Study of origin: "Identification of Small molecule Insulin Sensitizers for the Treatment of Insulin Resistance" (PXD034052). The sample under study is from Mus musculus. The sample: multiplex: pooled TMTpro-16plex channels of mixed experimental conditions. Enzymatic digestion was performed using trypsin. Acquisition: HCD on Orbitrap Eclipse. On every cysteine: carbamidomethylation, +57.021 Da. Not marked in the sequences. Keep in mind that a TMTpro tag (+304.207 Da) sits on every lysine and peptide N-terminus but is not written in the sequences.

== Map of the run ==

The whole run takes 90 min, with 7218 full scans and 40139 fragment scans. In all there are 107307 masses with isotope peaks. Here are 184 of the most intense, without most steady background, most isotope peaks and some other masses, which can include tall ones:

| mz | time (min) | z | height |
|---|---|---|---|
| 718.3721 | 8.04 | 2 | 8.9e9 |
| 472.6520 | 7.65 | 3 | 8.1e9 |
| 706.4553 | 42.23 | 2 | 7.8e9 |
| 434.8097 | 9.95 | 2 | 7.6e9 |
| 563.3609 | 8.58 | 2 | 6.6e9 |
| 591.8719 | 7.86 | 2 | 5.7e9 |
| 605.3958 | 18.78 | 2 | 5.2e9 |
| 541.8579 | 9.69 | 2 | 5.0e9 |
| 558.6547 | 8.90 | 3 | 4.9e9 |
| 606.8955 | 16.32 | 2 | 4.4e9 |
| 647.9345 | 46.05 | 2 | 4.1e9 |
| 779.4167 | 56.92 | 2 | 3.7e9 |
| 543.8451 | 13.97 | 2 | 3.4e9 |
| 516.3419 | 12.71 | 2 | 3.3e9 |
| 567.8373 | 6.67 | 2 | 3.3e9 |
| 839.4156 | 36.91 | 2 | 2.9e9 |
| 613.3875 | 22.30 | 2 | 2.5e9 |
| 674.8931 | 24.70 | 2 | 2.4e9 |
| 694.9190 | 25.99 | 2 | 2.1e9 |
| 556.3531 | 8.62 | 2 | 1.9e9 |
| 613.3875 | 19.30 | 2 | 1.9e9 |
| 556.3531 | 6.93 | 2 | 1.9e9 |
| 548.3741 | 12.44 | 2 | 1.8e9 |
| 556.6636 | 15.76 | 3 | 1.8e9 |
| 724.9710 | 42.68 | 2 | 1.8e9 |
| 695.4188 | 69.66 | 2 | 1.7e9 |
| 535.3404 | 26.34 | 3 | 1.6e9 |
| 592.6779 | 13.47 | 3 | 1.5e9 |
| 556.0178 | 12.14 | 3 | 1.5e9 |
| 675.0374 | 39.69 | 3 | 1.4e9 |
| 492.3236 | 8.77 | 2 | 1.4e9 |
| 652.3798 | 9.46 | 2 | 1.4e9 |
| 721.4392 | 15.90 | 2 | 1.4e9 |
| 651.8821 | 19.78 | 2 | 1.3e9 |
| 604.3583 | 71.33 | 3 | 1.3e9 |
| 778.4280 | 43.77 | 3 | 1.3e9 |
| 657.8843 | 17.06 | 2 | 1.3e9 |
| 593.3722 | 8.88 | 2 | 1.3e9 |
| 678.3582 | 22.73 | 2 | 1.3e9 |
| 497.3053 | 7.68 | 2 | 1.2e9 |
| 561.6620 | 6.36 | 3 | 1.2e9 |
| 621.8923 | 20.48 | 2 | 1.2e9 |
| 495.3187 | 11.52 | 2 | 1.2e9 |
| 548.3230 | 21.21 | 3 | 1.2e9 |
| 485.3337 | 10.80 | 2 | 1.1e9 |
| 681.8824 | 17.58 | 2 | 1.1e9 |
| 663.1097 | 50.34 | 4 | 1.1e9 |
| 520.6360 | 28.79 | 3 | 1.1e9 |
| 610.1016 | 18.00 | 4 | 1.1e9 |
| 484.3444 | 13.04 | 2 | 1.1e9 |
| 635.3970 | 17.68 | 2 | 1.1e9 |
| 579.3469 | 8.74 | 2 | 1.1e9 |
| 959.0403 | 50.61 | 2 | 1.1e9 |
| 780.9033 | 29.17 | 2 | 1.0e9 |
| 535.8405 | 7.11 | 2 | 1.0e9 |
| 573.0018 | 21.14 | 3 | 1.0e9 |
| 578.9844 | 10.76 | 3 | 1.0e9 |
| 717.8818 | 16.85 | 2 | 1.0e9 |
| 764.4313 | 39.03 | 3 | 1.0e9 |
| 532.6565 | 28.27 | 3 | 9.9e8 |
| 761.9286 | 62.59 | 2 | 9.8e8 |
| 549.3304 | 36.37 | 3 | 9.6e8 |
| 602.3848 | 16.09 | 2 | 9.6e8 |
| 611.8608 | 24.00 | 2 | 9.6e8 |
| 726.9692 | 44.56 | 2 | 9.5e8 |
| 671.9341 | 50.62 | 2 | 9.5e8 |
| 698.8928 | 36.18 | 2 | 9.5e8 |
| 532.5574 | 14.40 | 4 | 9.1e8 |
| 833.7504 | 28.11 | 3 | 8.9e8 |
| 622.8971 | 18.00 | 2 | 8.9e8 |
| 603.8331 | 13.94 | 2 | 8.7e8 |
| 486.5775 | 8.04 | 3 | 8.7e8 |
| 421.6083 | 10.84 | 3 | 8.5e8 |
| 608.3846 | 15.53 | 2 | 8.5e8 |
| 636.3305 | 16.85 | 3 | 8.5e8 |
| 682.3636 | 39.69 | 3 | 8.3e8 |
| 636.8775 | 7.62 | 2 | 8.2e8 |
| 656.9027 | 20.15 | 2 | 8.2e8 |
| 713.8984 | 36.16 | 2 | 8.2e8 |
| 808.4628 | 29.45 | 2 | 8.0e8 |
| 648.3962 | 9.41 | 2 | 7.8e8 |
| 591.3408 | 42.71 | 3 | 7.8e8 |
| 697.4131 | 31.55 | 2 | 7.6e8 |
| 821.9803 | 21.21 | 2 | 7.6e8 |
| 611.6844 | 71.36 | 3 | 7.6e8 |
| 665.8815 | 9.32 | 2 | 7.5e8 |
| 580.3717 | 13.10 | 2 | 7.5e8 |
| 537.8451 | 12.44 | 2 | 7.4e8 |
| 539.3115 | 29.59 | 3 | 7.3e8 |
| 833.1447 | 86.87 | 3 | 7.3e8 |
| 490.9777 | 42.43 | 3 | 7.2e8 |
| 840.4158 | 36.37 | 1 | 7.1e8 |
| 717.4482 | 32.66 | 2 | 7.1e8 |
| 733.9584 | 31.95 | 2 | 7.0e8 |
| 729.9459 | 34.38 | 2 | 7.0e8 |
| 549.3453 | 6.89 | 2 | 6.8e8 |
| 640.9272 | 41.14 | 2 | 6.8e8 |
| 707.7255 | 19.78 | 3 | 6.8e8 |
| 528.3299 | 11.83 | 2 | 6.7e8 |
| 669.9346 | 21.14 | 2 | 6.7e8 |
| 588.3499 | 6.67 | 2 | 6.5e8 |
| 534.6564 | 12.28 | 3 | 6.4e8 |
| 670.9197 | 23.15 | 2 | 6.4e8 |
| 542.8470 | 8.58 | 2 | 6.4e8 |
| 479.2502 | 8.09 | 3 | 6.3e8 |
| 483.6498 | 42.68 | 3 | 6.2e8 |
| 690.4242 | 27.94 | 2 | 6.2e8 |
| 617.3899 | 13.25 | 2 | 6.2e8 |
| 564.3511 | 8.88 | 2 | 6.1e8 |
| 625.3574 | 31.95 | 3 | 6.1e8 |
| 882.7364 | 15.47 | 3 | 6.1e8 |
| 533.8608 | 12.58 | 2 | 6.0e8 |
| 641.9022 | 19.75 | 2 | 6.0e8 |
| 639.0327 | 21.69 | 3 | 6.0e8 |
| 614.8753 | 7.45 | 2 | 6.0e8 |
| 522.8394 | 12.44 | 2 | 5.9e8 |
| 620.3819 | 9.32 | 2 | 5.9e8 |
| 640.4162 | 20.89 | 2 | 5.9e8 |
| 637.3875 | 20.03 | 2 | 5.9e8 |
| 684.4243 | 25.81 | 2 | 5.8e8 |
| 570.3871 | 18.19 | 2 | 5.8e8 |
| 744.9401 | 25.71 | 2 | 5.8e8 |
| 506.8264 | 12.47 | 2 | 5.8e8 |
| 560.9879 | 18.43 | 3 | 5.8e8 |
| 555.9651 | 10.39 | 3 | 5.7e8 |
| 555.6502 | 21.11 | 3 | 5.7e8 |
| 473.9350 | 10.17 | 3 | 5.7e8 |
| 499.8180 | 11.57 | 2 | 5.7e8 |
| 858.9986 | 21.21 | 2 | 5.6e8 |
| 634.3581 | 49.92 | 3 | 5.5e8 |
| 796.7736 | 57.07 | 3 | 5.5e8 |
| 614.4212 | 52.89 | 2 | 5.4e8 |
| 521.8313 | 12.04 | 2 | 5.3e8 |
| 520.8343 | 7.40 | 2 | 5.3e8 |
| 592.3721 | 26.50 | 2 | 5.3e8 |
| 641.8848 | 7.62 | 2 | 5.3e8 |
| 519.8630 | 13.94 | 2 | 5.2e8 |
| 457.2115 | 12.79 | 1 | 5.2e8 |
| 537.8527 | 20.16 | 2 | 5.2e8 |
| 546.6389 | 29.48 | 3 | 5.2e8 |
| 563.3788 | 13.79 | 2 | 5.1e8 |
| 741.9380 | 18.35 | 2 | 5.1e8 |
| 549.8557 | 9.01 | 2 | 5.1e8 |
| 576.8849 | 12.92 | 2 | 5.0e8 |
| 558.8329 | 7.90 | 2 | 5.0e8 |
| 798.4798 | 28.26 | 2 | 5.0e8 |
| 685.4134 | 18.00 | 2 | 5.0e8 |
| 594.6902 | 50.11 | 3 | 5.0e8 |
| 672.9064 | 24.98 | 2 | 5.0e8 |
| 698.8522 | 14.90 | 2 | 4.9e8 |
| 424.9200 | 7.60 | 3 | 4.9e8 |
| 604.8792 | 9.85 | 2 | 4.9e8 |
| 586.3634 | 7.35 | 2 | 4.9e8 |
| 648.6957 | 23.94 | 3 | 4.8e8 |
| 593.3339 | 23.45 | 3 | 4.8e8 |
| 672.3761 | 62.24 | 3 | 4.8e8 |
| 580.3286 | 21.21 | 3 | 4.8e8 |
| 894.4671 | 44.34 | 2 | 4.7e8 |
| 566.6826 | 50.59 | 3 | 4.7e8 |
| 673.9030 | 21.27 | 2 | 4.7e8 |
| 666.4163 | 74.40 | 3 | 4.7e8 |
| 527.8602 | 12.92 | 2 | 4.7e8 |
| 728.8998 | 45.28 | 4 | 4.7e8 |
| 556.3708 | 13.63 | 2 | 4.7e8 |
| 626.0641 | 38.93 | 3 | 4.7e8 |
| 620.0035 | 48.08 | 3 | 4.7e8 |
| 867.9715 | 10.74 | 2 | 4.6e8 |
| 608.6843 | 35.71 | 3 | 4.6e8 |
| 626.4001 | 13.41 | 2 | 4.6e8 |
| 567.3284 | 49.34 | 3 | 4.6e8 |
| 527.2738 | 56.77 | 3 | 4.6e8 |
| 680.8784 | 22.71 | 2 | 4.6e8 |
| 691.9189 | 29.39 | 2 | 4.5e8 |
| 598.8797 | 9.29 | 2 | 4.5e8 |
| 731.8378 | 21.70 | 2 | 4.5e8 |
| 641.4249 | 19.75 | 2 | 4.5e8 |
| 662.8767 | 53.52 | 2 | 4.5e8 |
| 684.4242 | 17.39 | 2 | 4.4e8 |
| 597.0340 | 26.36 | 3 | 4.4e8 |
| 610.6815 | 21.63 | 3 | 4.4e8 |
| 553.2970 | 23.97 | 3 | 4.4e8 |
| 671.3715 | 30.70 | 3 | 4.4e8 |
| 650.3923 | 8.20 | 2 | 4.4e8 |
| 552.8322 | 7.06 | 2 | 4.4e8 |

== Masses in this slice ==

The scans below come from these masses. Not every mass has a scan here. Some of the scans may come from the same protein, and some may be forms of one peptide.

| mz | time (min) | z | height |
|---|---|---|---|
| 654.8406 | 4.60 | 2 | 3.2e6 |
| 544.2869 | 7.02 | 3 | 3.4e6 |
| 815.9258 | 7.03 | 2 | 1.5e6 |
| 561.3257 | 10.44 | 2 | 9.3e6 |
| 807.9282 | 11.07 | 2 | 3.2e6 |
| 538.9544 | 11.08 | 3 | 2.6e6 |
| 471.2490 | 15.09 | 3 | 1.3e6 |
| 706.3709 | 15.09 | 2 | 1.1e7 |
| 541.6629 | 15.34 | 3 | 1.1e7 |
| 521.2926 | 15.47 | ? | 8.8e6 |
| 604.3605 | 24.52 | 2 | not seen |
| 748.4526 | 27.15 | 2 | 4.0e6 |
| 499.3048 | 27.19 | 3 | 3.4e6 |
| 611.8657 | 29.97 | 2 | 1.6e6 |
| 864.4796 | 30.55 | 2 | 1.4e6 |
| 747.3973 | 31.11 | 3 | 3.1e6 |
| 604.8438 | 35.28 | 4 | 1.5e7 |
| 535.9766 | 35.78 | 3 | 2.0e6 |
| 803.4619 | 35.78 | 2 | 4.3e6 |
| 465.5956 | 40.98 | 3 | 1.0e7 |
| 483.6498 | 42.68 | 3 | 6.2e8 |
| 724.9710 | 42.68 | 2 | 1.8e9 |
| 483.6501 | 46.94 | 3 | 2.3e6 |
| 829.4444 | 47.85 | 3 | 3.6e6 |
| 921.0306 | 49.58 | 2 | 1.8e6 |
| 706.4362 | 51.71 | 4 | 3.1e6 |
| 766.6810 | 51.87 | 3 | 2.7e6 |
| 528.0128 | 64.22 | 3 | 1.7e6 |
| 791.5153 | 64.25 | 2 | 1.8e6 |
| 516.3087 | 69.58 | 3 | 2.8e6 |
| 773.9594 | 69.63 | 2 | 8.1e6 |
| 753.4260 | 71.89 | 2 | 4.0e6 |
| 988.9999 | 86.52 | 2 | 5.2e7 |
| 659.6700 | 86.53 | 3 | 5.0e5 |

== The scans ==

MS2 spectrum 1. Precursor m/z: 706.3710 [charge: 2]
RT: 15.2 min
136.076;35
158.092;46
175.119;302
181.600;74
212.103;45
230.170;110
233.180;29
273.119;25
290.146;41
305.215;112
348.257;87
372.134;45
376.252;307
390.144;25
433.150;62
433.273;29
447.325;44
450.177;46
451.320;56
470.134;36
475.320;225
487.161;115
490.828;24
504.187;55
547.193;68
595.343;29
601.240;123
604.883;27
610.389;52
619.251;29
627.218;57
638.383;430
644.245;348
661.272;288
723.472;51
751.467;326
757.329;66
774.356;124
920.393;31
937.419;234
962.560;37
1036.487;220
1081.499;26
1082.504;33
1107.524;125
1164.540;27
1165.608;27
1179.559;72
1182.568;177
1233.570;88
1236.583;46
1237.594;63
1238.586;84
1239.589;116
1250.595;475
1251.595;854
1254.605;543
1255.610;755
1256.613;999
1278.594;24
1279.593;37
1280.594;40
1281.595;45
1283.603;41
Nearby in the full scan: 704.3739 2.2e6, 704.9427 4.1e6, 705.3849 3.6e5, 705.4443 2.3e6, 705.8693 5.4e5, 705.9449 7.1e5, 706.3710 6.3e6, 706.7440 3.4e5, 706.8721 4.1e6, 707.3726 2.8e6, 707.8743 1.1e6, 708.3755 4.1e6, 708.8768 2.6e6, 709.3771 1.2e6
Marked peaks: 638.383: b3, 644.245: y5-NH3, 751.467: b4, 376.252: b1, 175.119: y1, 661.272: y5, 937.419: y7, 475.320: b2, 1036.487: y8, 774.356: y6, 487.161: internal PNCD, 305.215: whole tag, 348.257: a1, 547.193: y4-NH3, 757.329: y6-NH3, 433.150: y3-NH3, 610.389: a3, 723.472: a4, 450.177: y3, 158.092: y1-NH3, 372.134: internal PNC, 447.325: a2, 290.146: y2, 962.560: b6, 136.076: Imm-Y, 920.393: y7-NH3, 273.119: y2-NH3
Match: AVYLPNCDR [very strong, 99%]
From: Insulin-like growth factor-binding protein 5 (Igfbp5, Q07079)

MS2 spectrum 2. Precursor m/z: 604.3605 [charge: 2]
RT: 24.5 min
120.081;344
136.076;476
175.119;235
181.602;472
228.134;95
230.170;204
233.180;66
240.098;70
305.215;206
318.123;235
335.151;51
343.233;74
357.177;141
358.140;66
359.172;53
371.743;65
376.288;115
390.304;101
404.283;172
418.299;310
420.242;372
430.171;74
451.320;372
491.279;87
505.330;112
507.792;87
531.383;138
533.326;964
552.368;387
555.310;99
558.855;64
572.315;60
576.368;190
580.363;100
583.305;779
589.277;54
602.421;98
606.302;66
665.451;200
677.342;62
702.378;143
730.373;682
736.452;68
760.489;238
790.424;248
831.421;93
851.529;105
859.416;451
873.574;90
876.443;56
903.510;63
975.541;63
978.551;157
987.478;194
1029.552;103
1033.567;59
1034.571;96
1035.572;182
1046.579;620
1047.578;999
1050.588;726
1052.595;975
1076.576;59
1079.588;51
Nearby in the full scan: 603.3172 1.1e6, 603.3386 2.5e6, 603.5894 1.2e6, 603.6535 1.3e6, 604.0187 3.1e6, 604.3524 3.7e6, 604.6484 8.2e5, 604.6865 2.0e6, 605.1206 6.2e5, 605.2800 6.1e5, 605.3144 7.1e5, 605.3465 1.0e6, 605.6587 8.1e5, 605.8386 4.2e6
Marked peaks: 418.299: b1, 790.424: y7, 760.489: b5, 175.119: y1, 318.123: y2-NH3, 305.215: whole tag, 531.383: b2, 390.304: a1, 602.421: b3, 873.574: b6, 606.302: y5, 677.342: y6, 589.277: y5-NH3, 335.151: y2
Match: ILATGICR [strong, 90%]
From: All-trans-retinol dehydrogenase [NAD(+)] ADH7 (Adh7, Q64437)

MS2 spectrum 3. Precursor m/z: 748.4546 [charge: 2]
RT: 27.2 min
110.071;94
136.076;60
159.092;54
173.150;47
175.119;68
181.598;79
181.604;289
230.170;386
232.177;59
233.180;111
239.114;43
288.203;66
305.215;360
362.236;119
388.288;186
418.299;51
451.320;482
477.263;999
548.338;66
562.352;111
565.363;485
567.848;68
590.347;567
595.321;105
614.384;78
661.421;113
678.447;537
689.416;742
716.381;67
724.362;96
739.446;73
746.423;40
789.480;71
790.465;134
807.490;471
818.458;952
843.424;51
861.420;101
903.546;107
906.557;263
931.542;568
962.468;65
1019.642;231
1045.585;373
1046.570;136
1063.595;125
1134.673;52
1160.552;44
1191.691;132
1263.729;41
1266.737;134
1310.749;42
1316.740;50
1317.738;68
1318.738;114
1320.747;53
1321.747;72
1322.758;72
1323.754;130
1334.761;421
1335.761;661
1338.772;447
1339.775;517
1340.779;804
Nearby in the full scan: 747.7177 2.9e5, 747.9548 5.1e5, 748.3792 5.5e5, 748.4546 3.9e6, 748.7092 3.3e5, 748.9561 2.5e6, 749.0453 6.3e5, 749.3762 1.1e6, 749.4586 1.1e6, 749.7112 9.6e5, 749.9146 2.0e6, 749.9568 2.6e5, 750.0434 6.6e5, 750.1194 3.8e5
Marked peaks: 477.263: b2, 818.458: b5, 689.416: b4, 931.542: b6, 590.347: b3, 678.447: y3, 565.363: y2, 451.320: y1, 807.490: y4, 1045.585: b7, 305.215: whole tag, 906.557: y5, 1019.642: y6, 790.465: y4-NH3, 362.236: b1, 661.421: y3-NH3, 562.352: a3, 903.546: a6, 739.446: precursor-H2O++, 789.480: y4-H2O, 548.338: y2-NH3, 1134.673: y7
Match: GDIVELNK [very strong, 99%]
From: Mutated in colorectal cancers (Mcc, E9PWI3)

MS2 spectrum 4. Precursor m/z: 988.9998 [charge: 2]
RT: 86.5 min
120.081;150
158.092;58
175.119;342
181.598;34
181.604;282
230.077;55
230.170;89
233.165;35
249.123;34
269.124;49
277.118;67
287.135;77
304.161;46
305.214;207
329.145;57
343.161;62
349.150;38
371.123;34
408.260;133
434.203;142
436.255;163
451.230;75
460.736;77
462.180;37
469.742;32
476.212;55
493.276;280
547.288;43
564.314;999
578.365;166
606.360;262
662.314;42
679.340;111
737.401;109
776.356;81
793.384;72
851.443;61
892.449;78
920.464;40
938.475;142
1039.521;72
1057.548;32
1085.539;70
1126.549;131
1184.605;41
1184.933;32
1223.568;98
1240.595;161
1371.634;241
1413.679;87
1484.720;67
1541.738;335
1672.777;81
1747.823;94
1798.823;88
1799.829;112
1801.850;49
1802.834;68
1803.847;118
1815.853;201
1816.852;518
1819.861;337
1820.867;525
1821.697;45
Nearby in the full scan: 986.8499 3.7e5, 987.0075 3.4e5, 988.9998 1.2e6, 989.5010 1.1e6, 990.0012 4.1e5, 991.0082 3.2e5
Marked peaks: 564.314: y4, 175.119: y1, 1541.738: y13, 493.276: b2, 606.360: b3, 1371.634: y11, 305.214: whole tag, 578.365: a3, 436.255: b1, 1240.595: y10, 120.081: Imm-F, 434.203: y3-NH3, 938.475: b6, 408.260: a1, 1126.549: y9, 679.340: y5, 737.401: b4, 1223.568: y10-NH3, 1413.679: b10, 776.356: y6-NH3, 892.449: y7, 287.135: y2-NH3, 451.230: y3, 1039.521: y8, 793.384: y6, 1085.539: b7, 277.118: internal FE, 1484.720: y12, 343.161: internal NDI, 851.443: b5, 158.092: y1-NH3, 329.145: internal VND, 476.212: internal FVND, 230.077: internal ND, 304.161: y2, 547.288: y4-NH3, 662.314: y5-NH3, 1184.605: b8, 920.464: b6-H2O, 349.150: internal NSF, 249.123: internal FE-CO, 1057.548: a7
Match: MGIMNSFVNDIFER [very strong, 99%]
From: Histone H2B type 1-C/E/G (H2bc4, Q6ZWY9) (or a close relative)

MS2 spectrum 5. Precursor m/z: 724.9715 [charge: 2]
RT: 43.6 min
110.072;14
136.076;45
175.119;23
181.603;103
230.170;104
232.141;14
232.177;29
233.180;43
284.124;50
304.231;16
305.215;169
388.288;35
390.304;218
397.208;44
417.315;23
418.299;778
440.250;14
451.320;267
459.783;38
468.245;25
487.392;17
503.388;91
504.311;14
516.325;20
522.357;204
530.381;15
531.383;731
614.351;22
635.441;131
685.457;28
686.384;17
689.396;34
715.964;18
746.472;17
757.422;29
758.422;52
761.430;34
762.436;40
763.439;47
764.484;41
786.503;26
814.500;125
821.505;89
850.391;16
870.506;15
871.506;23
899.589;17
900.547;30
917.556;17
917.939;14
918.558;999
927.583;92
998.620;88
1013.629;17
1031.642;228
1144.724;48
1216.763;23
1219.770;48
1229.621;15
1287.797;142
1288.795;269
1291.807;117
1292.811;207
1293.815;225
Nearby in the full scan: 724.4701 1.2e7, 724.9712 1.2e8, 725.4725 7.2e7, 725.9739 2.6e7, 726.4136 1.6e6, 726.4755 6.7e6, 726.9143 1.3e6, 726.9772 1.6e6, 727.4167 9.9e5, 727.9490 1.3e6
Marked peaks: 918.558: y6, 418.299: b1, 531.383: b2, 451.320: y1, 1031.642: y7, 390.304: a1, 522.357: y2, 305.215: whole tag, 635.441: y3, 814.500: b5, 927.583: b6, 503.388: a2, 821.505: y5, 998.620: b7, 284.124: internal PGE, 397.208: internal LPGE, 764.484: y4, 459.783: y6++, 900.547: y6-H2O, 685.457: b4, 786.503: a5, 468.245: internal PGELA, 516.325: y7++, 715.964: precursor-H2O++, 1013.629: y7-H2O, 746.472: y4-H2O, 899.589: a6
Match: LLPGELAK [very strong, 99%]
From: Histone H2B type 1-C/E/G (H2bc4, Q6ZWY9) (or a close relative)

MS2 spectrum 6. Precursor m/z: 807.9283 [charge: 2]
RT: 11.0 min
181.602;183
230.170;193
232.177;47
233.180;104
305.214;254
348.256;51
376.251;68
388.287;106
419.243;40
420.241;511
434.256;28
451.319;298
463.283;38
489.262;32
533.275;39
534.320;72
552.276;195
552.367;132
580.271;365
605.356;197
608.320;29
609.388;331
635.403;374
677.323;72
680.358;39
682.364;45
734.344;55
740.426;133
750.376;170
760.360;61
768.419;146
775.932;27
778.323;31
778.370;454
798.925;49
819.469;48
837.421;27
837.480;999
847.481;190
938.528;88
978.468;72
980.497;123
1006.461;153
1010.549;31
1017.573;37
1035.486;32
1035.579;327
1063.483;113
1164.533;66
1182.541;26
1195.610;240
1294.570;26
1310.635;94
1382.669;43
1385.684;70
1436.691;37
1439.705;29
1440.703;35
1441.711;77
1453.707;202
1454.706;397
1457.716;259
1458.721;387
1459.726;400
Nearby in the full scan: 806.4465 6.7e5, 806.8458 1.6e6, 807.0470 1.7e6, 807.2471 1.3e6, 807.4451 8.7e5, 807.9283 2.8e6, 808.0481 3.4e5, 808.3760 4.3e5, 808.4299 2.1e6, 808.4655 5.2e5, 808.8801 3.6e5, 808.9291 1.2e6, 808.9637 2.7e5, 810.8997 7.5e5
Marked peaks: 837.480: y5, 420.241: b1, 778.370: b4, 580.271: b2, 609.388: y3, 1035.579: y7, 451.319: y1, 305.214: whole tag, 1195.610: y8, 552.276: a2, 750.376: a4, 1006.461: b6, 740.426: y4, 552.367: y2, 1063.483: b7, 938.528: y6, 677.323: b3, 978.468: a6, 1164.533: b8, 760.360: b4-H2O, 798.925: precursor-H2O++, 819.469: y5-H2O, 419.243: y5++, 1017.573: y7-H2O, 1035.486: a7
Match: DCPTPMGTK [very strong, 99%]
From: Prostaglandin G/H synthase 1 (Ptgs1, P22437)

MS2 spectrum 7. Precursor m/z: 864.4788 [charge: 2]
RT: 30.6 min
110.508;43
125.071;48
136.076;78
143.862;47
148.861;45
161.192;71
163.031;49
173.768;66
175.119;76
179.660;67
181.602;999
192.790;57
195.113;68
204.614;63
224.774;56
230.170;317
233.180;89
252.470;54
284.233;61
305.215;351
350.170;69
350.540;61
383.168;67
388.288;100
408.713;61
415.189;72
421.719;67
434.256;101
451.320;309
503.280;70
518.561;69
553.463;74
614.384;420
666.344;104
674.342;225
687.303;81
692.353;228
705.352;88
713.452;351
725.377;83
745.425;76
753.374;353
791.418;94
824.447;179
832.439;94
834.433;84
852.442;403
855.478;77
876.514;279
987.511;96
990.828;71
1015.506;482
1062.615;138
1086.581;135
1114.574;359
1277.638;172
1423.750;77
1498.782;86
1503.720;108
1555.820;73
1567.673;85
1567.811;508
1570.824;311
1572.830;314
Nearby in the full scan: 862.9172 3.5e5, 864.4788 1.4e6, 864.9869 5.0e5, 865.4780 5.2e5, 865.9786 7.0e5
Marked peaks: 1015.506: b6, 614.384: y2, 852.442: b5, 1114.574: b7, 753.374: b4, 713.452: y3, 305.215: whole tag, 451.320: y1, 876.514: y4, 824.447: a5, 1277.638: b8, 1062.615: y6, 1086.581: a7, 666.344: b3, 434.256: b1, 987.511: a6, 834.433: b5-H2O, 725.377: a4, 136.076: Imm-Y, 855.478: precursor-H2O++, 503.280: b2, 350.170: internal YSV
Match: ES[-18.0106]YSVYVYK [strong, 85%]
From: Histone H2B type 1-C/E/G (H2bc4, Q6ZWY9) (or a close relative)

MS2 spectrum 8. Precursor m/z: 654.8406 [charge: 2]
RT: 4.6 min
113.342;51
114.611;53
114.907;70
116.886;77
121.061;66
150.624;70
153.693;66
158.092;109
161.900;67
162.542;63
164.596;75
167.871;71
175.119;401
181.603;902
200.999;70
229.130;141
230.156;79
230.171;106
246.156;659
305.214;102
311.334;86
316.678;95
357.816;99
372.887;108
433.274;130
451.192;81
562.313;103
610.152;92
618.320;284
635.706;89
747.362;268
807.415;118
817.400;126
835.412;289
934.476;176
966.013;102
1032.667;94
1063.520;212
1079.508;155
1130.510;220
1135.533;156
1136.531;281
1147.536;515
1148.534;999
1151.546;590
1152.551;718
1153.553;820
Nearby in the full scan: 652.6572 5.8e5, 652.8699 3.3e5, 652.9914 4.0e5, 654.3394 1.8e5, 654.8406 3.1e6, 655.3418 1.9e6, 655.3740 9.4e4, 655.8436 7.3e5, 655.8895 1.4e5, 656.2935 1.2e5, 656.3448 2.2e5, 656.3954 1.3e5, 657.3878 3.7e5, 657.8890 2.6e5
Marked peaks: 246.156: y2, 175.119: y1, 835.412: b5, 618.320: y6, 747.362: y7, 1063.520: b7, 934.476: b6, 229.130: y2-NH3, 433.274: b1, 817.400: b5-H2O, 807.415: a5, 158.092: y1-NH3, 562.313: b2, 305.214: whole tag
Match: QEEGSVEAR [very strong, 99%]
From: Coiled-coil domain-containing protein 124 (Ccdc124, Q9D8X2)

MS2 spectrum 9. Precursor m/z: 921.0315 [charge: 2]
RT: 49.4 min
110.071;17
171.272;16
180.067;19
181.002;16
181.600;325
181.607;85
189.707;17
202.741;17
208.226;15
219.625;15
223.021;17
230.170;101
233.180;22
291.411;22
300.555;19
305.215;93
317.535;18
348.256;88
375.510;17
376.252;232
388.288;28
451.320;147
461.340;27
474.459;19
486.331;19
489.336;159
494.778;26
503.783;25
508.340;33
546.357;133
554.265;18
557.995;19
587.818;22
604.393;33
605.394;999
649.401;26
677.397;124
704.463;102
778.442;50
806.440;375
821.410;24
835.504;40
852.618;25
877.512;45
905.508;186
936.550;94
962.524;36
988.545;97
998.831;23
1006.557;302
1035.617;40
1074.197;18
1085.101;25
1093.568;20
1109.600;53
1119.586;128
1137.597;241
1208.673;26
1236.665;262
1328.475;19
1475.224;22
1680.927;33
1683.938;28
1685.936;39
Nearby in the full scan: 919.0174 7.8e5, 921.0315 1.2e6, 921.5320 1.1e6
Marked peaks: 605.394: y3, 806.440: b5, 1006.557: b7, 1236.665: b9, 1137.597: b8, 376.252: b1, 905.508: b6, 489.336: b2, 451.320: y1, 546.357: b3, 1119.586: b8-H2O, 677.397: b4, 704.463: y4, 988.545: b7-H2O, 936.550: y6, 305.215: whole tag, 348.256: a1, 1109.600: a8, 778.442: a5, 877.512: a6, 835.504: y5, 1035.617: y7, 508.340: y2, 461.340: a2, 649.401: a4, 1208.673: a9
Match: ALGMEVTMVPGK [very strong, 99%]
From: Uroporphyrinogen decarboxylase (Urod, P70697)

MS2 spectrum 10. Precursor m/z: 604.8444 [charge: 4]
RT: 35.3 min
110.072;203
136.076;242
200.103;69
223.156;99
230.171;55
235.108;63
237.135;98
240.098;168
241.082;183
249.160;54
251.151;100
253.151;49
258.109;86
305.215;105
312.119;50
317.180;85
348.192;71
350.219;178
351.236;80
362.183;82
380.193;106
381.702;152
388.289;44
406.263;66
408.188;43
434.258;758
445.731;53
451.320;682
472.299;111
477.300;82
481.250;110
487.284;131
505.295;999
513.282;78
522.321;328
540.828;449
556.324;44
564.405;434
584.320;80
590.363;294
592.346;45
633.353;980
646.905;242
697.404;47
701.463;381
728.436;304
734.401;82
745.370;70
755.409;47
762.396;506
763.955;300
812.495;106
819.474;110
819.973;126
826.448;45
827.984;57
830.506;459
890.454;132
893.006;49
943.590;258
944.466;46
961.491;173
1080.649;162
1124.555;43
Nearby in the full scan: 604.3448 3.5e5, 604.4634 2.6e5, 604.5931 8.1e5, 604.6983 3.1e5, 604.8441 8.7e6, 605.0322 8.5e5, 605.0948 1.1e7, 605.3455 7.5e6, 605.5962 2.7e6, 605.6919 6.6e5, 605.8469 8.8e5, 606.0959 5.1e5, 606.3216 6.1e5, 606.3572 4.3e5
Marked peaks: 505.295: b2, 633.353: b3, 434.258: b1, 451.320: y1, 762.396: b4, 830.506: y4, 540.828: y6++, 564.405: y2, 701.463: y3, 728.436: y9++, 763.955: y10++, 590.363: y7++, 943.590: y5, 646.905: y8++, 136.076: Imm-Y, 110.072: Imm-H, 350.219: internal LVH, 961.491: b6, 240.098: internal QE-H2O, 1080.649: y6, 890.454: b5, 487.284: b2-H2O, 819.973: y11-NH3++ M+1, 472.299: y5++, 819.474: y11-NH3++, 380.193: internal HIE, 812.495: y4-H2O, 305.215: whole tag, 251.151: internal HI, 223.156: internal HI-CO, 237.135: internal VH, 258.109: internal QE, 362.183: internal HIE-H2O, 734.401: a4, 477.300: a2, 351.236: y3++, 513.282: internal YLVH, 348.192: internal AYL, 745.370: b4-NH3, 200.103: internal AQ, 406.263: a1, 235.108: internal AY, 827.984: y11++, 944.466: b6-NH3, 1124.555: b7
Match: EAQEQAYLVHIEHLK [very strong, 99%]
From: Mutated in colorectal cancers (Mcc, E9PWI3)

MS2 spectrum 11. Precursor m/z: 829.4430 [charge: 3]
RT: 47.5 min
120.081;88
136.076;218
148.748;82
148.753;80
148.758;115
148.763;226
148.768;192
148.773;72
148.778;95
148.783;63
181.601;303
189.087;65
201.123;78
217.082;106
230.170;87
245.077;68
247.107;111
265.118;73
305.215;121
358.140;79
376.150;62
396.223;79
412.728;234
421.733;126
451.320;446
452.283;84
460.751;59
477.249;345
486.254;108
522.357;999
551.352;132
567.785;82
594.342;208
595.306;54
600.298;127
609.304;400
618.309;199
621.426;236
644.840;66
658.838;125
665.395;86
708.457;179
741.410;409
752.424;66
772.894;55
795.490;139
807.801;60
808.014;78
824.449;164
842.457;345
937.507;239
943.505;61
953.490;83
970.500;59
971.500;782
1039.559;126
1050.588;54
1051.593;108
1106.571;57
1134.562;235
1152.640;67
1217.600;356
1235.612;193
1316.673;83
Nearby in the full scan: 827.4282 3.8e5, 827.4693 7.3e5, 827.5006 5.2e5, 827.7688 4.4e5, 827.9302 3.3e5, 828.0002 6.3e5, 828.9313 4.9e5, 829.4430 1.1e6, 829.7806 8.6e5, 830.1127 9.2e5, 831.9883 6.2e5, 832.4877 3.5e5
Marked peaks: 522.357: y2, 971.500: b6, 451.320: y1, 741.410: b4, 1217.600: b8-H2O, 842.457: b5, 621.426: y3, 1134.562: b7, 136.076: Imm-Y, 594.342: b3, 1235.612: b8, 708.457: y4, 824.449: b5-H2O, 795.490: y5, 1039.559: y7, 305.215: whole tag, 247.107: internal YT-H2O, 217.082: internal ES, 120.081: Imm-F, 953.490: b6-H2O, 1316.673: b9-H2O, 201.123: internal TV, 265.118: internal YT, 245.077: internal DE, 1152.640: y8, 189.087: internal ST, 943.505: a6, 1106.571: a7
Match: TSTFTEYTVLDESSVAK [very strong, 99%]
From: All-trans-retinol dehydrogenase [NAD(+)] ADH7 (Adh7, Q64437)

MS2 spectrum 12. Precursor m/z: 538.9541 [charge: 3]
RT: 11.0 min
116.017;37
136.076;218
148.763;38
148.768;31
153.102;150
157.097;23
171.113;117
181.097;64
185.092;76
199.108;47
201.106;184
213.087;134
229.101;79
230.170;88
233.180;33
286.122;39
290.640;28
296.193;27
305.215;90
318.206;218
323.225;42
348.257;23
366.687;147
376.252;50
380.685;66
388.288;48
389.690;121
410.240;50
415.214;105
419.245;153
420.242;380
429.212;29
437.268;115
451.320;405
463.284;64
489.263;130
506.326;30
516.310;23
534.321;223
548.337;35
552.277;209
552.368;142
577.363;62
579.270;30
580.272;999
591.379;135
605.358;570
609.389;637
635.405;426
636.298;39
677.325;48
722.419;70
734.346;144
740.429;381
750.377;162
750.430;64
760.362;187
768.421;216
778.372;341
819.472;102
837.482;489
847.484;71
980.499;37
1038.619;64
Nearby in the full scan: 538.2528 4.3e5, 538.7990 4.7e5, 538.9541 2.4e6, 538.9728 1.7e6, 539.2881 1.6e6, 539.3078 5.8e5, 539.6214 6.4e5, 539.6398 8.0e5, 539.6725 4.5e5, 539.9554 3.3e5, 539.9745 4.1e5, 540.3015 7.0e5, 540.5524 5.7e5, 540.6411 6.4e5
The same neutral mass as scan 6, in a different charge state and at about the same time. Shared peaks include scan 6's b3, b4, y1, y2, y3, y4, y5 and y5++.
Marked peaks: 580.272: b2, 609.389: y3, 837.482: y5, 451.320: y1, 740.429: y4, 420.242: b1, 778.372: b4, 552.277: a2, 760.362: b4-H2O, 201.106: internal PM-CO, 750.377: a4, 419.245: y5++, 552.368: y2, 591.379: y3-H2O, 171.113: internal PT-CO, 819.472: y5-H2O, 305.215: whole tag, 229.101: internal PM, 722.419: y4-H2O, 181.097: internal PT-H2O, 410.240: y5-H2O++, 677.325: b3, 199.108: internal PT, 286.122: internal PMG, 296.193: y3-H2O++
Match: DCPTPMGTK [very strong, 99%]
From: Prostaglandin G/H synthase 1 (Ptgs1, P22437)

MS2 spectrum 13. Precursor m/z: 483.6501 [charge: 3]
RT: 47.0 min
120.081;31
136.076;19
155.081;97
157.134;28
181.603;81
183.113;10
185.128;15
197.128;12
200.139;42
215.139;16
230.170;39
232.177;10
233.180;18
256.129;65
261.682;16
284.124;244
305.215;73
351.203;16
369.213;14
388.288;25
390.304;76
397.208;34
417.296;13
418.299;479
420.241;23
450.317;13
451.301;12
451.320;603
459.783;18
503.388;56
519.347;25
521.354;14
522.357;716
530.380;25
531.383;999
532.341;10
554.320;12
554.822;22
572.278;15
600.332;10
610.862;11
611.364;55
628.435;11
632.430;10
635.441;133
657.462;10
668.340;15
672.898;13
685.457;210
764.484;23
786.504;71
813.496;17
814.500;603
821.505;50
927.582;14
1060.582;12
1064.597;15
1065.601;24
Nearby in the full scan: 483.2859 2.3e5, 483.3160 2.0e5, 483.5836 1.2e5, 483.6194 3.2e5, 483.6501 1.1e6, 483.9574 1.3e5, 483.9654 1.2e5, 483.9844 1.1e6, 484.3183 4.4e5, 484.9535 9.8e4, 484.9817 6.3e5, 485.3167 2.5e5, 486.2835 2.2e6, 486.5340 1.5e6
Same neutral mass as scan 5, at another charge, but 3 min later. Shared peaks include scan 5's b5, b6, y1, y2, y3, y4, y5 and y6++.
Marked peaks: 531.383: b2, 522.357: y2, 451.320: y1, 814.500: b5, 418.299: b1, 284.124: internal PGE, 685.457: b4, 635.441: y3, 155.081: internal PG, 390.304: a1, 305.215: whole tag, 786.504: a5, 503.388: a2, 821.505: y5, 397.208: internal LPGE, 157.134: internal LA-CO, 764.484: y4, 459.783: y6++, 261.682: y2++, 185.128: internal LA, 927.582: b6, 628.435: b3, 657.462: a4
Match: LLPGELAK [very strong, 99%]
From: Histone H2B type 1-C/E/G (H2bc4, Q6ZWY9) (or a close relative)

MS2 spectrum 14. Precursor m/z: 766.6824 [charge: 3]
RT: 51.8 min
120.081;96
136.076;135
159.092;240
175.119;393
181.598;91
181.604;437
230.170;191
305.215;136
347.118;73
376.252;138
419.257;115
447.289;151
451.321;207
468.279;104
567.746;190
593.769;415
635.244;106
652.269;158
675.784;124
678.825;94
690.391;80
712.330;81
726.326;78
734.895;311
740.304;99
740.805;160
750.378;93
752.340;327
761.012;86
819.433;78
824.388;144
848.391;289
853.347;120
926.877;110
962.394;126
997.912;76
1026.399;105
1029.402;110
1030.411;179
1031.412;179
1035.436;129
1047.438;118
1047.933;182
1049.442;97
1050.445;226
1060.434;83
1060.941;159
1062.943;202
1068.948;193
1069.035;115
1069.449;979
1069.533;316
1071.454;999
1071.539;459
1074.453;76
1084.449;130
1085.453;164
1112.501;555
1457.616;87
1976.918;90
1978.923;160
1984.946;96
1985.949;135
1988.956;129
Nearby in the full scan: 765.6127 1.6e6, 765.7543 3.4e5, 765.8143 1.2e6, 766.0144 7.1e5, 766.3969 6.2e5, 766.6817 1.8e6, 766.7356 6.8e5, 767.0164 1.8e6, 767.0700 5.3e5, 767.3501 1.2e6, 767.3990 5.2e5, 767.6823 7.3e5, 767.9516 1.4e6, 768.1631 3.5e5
Marked peaks: 1112.501: y8, 175.119: y1, 848.391: y6, 159.092: Imm-W, 740.805: y11++ M+1, 652.269: y4, 447.289: b2, 376.252: b1, 305.215: whole tag, 136.076: Imm-Y, 675.784: y10++, 635.244: y4-NH3, 740.304: y11++, 761.012: precursor-NH3+++, 690.391: b4, 819.433: b5
Match: AAWGEETDYTPVWCMR, carrying a sodium ion in place of a proton (+21.982 Da) at an undetermined site [strong, 90%]
From: Uroporphyrinogen decarboxylase (Urod, P70697)

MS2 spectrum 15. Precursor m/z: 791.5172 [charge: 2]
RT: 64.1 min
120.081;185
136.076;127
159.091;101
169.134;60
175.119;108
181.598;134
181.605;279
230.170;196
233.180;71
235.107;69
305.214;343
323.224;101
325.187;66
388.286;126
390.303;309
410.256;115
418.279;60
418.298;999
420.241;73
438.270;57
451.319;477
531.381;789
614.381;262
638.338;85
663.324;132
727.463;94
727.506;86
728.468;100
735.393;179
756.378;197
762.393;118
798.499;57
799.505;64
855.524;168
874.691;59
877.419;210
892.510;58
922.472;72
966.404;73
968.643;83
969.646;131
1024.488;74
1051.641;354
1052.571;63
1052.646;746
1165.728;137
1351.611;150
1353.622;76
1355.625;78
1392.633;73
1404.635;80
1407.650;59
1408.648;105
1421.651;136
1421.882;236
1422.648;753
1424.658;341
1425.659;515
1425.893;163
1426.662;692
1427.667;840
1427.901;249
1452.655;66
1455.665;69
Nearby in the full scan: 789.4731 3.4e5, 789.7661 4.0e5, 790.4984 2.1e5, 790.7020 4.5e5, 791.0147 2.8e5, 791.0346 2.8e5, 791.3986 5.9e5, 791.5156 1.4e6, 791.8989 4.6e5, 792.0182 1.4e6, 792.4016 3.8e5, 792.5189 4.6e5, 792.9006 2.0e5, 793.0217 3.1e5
Marked peaks: 418.298: b1, 531.381: b2, 451.319: y1, 1051.641: y7, 305.214: whole tag, 390.303: a1, 614.381: y2, 855.524: y5, 136.076: Imm-Y, 727.463: y3, 727.506: b4, 968.643: b7, 325.187: internal PVGA, 798.499: y4, 438.270: internal PVGAL
Match: LLPVGALYK [very strong, 99%]
From: 6-pyruvoyl tetrahydrobiopterin synthase (Pts, Q9R1Z7)

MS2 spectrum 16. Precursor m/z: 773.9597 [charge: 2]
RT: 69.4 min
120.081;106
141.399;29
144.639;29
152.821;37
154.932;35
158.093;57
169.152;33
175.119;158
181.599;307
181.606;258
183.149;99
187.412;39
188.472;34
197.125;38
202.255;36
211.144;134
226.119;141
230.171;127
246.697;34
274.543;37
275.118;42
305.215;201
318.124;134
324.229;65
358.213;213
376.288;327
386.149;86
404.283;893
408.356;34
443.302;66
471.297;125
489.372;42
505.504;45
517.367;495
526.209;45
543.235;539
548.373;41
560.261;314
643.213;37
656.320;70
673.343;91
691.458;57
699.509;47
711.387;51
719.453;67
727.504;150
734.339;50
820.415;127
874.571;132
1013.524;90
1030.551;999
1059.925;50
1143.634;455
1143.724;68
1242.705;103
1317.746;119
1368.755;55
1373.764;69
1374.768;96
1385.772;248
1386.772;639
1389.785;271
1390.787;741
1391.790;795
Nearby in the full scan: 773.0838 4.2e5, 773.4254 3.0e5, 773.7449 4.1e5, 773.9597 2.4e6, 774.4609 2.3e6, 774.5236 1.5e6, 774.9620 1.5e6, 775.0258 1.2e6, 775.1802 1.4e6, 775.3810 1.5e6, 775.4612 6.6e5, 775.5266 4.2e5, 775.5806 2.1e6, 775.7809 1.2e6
Marked peaks: 1030.551: y8, 404.283: b1, 543.235: y4-NH3, 517.367: b2, 1143.634: y9, 376.288: a1, 560.261: y4, 358.213: internal PLF, 305.215: whole tag, 175.119: y1, 727.504: b4, 226.119: internal PQ, 318.124: y2-NH3, 211.144: internal IP, 874.571: b5, 820.415: y6, 471.297: internal IPLF, 120.081: Imm-F, 183.149: internal IP-CO, 673.343: y5, 1013.524: y8-NH3, 386.149: internal PQC, 656.320: y5-NH3, 324.229: internal IPL, 158.093: y1-NH3, 699.509: a4, 489.372: a2
Match: VIPLFLPQCR [very strong, 99%]
From: All-trans-retinol dehydrogenase [NAD(+)] ADH7 (Adh7, Q64437)

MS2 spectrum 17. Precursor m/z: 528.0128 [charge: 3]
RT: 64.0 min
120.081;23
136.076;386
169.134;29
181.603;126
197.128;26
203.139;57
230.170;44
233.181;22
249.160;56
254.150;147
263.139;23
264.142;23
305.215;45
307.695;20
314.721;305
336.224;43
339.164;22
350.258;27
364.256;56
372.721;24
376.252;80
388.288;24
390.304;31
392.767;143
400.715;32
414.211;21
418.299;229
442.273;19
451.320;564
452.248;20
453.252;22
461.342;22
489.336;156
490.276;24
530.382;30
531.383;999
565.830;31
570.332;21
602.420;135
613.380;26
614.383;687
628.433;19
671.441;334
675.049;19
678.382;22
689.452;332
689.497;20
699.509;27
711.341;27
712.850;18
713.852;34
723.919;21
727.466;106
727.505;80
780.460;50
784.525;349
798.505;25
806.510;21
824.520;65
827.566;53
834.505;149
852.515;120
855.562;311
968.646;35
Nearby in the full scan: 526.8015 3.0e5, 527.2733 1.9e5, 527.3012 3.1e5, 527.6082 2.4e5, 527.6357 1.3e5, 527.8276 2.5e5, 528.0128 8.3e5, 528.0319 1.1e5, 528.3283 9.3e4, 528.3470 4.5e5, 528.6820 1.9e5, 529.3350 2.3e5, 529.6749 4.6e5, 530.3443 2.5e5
Same neutral mass as scan 15, at another charge and at about the same time. Shared peaks include scan 15's b1, b2, b4, b7, y1, y2, y3 and y4.
Marked peaks: 531.383: b2, 614.383: y2, 451.320: y1, 136.076: Imm-Y, 784.525: b5, 855.562: b6, 418.299: b1, 254.150: internal PVG, 727.466: y3, 727.505: b4, 827.566: a6, 305.215: whole tag, 968.646: b7, 390.304: a1, 169.134: internal PV-CO, 699.509: a4, 197.128: internal PV, 798.505: y4, 307.695: y2++, 628.433: b3
Match: LLPVGALYK [very strong, 99%]
From: 6-pyruvoyl tetrahydrobiopterin synthase (Pts, Q9R1Z7)

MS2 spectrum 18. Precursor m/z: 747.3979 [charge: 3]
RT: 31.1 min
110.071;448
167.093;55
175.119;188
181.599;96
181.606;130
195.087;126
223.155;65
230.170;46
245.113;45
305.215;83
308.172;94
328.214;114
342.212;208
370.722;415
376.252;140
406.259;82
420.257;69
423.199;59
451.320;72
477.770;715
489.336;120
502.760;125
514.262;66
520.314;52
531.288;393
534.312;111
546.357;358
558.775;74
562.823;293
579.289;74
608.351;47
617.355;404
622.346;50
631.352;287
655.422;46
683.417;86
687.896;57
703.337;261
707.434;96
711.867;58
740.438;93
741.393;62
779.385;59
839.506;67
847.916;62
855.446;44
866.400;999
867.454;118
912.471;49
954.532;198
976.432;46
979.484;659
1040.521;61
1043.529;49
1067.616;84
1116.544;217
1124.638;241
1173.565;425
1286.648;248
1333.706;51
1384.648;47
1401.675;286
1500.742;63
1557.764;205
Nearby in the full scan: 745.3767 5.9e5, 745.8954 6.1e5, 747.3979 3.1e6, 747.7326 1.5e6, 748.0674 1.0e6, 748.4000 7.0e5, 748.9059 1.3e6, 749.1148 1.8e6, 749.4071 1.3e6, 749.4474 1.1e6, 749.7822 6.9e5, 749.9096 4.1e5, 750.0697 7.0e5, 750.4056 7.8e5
Marked peaks: 866.400: y7, 477.770: b7++, 979.484: y8, 110.071: Imm-H, 1173.565: y10, 370.722: b5++, 531.288: y4, 546.357: b3, 562.823: b9++, 631.352: b10++, 1401.675: y12, 703.337: y6, 1286.648: y11, 1124.638: b9, 1116.544: y9, 342.212: b4++, 1557.764: y14, 954.532: b7, 175.119: y1, 376.252: b1, 195.087: internal GH, 489.336: b2, 534.312: b8++, 308.172: internal LGH, 740.438: b5, 683.417: b4, 1067.616: b8, 305.215: whole tag, 558.775: y9++, 420.257: b6++, 839.506: b6, 514.262: y4-NH3, 1500.742: y13, 741.393: precursor-H2O+++, 847.916: y15++, 423.199: internal DLGH, 779.385: y14++, 687.896: b11++, 167.093: internal GH-CO, 622.346: b10-H2O++, 912.471: b15++, 1384.648: y12-NH3, 655.422: a4, 855.446: b14++
Match: ALGHGVDLGHIYGDNLER [very strong, 99%]
From: Prostaglandin G/H synthase 1 (Ptgs1, P22437)

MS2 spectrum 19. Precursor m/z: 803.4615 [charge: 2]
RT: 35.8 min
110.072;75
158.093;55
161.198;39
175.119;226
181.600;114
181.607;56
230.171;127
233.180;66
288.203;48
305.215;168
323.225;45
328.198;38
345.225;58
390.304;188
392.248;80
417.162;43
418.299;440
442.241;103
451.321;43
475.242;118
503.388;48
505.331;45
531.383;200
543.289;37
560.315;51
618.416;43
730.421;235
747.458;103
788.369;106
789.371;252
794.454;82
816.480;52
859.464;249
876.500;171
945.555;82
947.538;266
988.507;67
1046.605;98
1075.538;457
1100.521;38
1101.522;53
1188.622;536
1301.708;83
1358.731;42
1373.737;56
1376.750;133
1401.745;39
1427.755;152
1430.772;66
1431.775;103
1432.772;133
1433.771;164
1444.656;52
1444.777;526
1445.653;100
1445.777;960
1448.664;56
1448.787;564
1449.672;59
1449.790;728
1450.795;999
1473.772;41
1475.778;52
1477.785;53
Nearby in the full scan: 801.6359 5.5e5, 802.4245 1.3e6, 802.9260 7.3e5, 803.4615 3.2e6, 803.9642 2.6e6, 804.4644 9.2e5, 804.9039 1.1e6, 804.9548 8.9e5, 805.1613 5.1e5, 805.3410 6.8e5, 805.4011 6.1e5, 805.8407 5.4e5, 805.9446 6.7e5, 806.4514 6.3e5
Marked peaks: 1188.622: y11, 1075.538: y10, 418.299: b1, 947.538: b6, 859.464: y8, 730.421: y7, 175.119: y1, 531.383: b2, 390.304: a1, 876.500: b5, 305.215: whole tag, 747.458: b4, 442.241: y4-NH3, 1046.605: b7, 794.454: precursor-H2O++, 988.507: y9, 345.225: y3, 158.093: y1-NH3, 560.315: y5, 288.203: y2, 503.388: a2, 417.162: internal SEEA, 618.416: b3, 328.198: y3-NH3, 543.289: y5-NH3
Match: LISEEAVTNGLR [very strong, 99%]
From: Vang-like protein 1 (Vangl1, Q80Z96)

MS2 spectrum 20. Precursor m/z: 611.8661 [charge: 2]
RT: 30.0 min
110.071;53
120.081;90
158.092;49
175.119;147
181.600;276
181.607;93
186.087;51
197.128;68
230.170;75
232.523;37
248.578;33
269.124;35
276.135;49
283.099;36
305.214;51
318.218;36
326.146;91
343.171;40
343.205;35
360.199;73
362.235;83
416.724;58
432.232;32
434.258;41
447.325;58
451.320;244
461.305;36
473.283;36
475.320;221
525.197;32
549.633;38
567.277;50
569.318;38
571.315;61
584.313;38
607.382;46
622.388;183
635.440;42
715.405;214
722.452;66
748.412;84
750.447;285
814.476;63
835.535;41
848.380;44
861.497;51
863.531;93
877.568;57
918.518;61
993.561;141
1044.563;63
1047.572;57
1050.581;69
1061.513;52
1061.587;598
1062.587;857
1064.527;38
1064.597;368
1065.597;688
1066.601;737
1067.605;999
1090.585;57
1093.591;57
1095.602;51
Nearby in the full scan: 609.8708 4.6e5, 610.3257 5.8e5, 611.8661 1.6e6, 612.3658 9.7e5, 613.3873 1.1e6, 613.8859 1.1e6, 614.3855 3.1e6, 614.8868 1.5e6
Marked peaks: 750.447: b4, 475.320: b2, 622.388: b3, 175.119: y1, 863.531: b5, 120.081: Imm-F, 748.412: y6, 362.235: b1, 360.199: y3, 722.452: a4, 447.325: a2, 305.214: whole tag, 861.497: y7, 158.092: y1-NH3, 835.535: a5, 343.171: y3-NH3, 584.313: y5-NH3, 473.283: y4
Match: GLFQIGQR [very strong, 98%]
From: DNA replication complex GINS protein PSF3 (Gins3, Q9CY94)

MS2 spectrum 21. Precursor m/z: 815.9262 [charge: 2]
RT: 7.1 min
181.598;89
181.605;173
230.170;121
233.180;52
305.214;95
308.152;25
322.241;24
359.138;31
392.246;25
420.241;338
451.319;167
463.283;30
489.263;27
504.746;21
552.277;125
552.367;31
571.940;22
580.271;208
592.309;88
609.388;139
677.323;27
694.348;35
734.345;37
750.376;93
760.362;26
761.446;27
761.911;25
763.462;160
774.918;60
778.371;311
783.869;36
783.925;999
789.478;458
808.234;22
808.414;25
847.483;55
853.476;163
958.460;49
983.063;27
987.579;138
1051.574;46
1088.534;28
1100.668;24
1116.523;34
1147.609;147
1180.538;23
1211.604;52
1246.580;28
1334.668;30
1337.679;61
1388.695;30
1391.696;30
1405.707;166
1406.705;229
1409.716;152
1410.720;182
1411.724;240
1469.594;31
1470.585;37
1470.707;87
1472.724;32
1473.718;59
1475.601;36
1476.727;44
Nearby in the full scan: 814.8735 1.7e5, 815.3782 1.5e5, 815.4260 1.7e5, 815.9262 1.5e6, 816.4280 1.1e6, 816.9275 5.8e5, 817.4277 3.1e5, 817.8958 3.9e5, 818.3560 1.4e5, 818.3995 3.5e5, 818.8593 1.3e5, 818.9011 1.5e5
Compared with scan 6, the neutral mass is about 16.00 Da heavier. Shared peaks include scan 6's b1, b2, b3, b4, y1, y2 and y3. Shifted by that mass: that scan's b8 to 1180.538, y5 to 853.476, y7 to 1051.574, y8 to 1211.604.
Marked peaks: 783.925: precursor-CH4SO++, 789.478: y5-CH4SO, 420.241: b1, 778.371: b4, 580.271: b2, 451.319: y1, 853.476: y5, 1147.609: y8-CH4SO, 609.388: y3, 987.579: y7-CH4SO, 552.277: a2, 305.214: whole tag, 750.376: a4, 1211.604: y8, 958.460: b6-CH4SO, 1051.574: y7, 1116.523: b8-CH4SO, 359.138: internal CPT, 552.367: y2, 677.323: b3, 760.362: b4-H2O, 392.246: a1, 1180.538: b8
Match: DCPTPM[+15.9949]GTK [very strong, 99%]
From: Prostaglandin G/H synthase 1 (Ptgs1, P22437)

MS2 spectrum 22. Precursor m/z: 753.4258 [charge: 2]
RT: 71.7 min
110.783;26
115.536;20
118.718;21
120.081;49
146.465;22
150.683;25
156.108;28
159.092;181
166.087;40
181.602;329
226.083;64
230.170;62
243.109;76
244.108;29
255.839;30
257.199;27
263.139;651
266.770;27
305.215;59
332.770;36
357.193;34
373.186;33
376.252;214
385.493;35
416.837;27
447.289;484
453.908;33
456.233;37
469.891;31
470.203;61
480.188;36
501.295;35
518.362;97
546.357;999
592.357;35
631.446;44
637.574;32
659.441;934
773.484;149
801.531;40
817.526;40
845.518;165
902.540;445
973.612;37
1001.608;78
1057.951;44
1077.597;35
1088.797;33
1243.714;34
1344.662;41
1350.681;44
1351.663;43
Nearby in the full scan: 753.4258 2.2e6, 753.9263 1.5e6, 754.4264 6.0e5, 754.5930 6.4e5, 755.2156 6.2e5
Marked peaks: 546.357: b3, 659.441: b4, 263.139: y2, 447.289: b2, 902.540: b6, 376.252: b1, 159.092: Imm-W, 845.518: b5, 518.362: a3, 1001.608: b7, 243.109: internal NQ, 305.215: whole tag, 120.081: Imm-F, 631.446: a4, 817.526: a5, 166.087: y1, 973.612: a7, 1243.714: b9, 357.193: internal LWG, 373.186: y3-H2O, 244.108: internal WG
Match: AAVLWGVNQPF [very strong, 99%]
From: All-trans-retinol dehydrogenase [NAD(+)] ADH7 (Adh7, Q64437)

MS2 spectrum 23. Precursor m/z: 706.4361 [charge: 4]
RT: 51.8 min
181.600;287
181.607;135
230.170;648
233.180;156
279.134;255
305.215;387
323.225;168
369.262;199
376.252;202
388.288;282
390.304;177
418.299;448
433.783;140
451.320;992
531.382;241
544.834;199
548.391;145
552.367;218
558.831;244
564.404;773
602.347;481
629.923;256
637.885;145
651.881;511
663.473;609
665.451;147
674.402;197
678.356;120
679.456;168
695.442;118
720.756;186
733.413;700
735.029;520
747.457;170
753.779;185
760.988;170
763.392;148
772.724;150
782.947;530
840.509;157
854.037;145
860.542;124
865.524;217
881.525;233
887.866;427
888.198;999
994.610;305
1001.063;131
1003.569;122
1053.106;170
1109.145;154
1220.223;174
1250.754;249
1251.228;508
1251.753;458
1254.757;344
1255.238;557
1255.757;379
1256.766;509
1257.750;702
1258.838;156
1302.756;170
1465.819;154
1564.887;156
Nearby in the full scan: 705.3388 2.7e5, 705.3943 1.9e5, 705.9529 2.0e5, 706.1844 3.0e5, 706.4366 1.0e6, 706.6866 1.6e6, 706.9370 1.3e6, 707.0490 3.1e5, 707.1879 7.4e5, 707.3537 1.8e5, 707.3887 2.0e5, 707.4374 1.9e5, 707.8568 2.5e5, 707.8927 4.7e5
Marked peaks: 451.320: y1, 564.404: y2, 733.413: b7++, 663.473: y3, 782.947: b8++, 651.881: b6++, 602.347: b5++, 305.215: whole tag, 629.923: y5++, 558.831: b4++, 369.262: b1++, 720.756: b10+++, 753.779: b11+++, 760.988: y7++, 1302.756: b6, 679.456: y6++, 1564.887: b8, 1258.838: y5, 1465.819: b7, 548.391: y4++, 854.037: y9++, 433.783: b2++, 695.442: internal VYK
Match: KESYSVYVYKVLK [very strong, 99%]
From: Histone H2B type 1-C/E/G (H2bc4, Q6ZWY9) (or a close relative)

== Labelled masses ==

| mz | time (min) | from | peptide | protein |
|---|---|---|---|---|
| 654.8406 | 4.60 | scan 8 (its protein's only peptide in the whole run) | QEEGSVEAR | Ccdc124 (rests on one peptide) |
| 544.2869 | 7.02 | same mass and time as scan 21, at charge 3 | DCPTPM[+15.9949]GTK | Ptgs1 |
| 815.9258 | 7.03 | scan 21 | DCPTPM[+15.9949]GTK | Ptgs1 |
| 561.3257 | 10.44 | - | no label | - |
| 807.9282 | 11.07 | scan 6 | DCPTPMGTK | Ptgs1 |
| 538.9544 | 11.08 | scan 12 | DCPTPMGTK | Ptgs1 |
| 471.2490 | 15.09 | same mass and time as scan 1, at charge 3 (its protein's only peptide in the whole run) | AVYLPNCDR | Igfbp5 (rests on one peptide) |
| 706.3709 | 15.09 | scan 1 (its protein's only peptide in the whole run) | AVYLPNCDR | Igfbp5 (rests on one peptide) |
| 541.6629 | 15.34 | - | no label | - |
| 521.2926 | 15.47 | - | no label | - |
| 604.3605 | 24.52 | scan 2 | ILATGICR | Adh7 |
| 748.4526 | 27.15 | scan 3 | GDIVELNK | Mcc |
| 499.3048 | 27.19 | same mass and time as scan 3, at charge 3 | GDIVELNK | Mcc |
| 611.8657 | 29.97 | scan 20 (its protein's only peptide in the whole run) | GLFQIGQR | Gins3 (rests on one peptide) |
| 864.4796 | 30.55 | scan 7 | ES[-18.0106]YSVYVYK | H2bc4 (or a close relative) |
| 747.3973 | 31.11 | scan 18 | ALGHGVDLGHIYGDNLER | Ptgs1 |
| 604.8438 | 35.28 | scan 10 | EAQEQAYLVHIEHLK | Mcc |
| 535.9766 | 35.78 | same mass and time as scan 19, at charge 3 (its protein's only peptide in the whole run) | LISEEAVTNGLR | Vangl1 (rests on one peptide) |
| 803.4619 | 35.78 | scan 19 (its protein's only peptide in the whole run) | LISEEAVTNGLR | Vangl1 (rests on one peptide) |
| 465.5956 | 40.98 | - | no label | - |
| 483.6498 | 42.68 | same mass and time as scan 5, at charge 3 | LLPGELAK | H2bc4 (or a close relative) |
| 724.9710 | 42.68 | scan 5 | LLPGELAK | H2bc4 (or a close relative) |
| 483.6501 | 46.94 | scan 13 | LLPGELAK | H2bc4 (or a close relative) |
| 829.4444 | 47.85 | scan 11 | TSTFTEYTVLDESSVAK | Adh7 |
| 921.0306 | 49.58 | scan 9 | ALGMEVTMVPGK | Urod |
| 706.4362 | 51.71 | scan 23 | KESYSVYVYKVLK | H2bc4 (or a close relative) |
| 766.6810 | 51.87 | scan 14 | AAWGEETDYTPVWCMR with a sodium ion in place of a proton (+21.982 Da) (unlocalised) | Urod |
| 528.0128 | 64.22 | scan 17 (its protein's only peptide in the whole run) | LLPVGALYK | Pts (rests on one peptide) |
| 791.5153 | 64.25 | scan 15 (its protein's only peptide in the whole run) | LLPVGALYK | Pts (rests on one peptide) |
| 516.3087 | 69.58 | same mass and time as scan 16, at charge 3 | VIPLFLPQCR | Adh7 |
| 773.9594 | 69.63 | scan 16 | VIPLFLPQCR | Adh7 |
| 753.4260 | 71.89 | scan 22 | AAVLWGVNQPF | Adh7 |
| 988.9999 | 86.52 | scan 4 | MGIMNSFVNDIFER | H2bc4 (or a close relative) |
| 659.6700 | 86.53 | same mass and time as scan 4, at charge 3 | MGIMNSFVNDIFER | H2bc4 (or a close relative) |

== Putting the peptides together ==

- Scans 2, 11, 16 and 22: 4 peptides of All-trans-retinol dehydrogenase [NAD(+)] ADH7 (Adh7, Q64437). These scans cover residues 12-22, 41-48, 90-99 and 143-159 of its 374 residues.
- Scans 3 and 10: 2 peptides of Mutated in colorectal cancers (Mcc, E9PWI3). These scans cover residues 205-212 and 829-843 of its 1003 residues.
- Scans 4, 5, 7, 13 and 23: 4 peptides of Histone H2B type 1-C/E/G (H2bc4, Q6ZWY9). These scans cover residues 35-47, 60-73 and 102-109 of its 126 residues. Each could also come from a close relative.
- Scans 6, 12, 18 and 21: 2 peptides of Prostaglandin G/H synthase 1 (Ptgs1, P22437). These scans cover residues 160-168 and 225-242 of its 602 residues.
- Scans 9 and 14: 2 peptides of Uroporphyrinogen decarboxylase (Urod, P70697). These scans cover residues 22-37 and 93-104 of its 367 residues.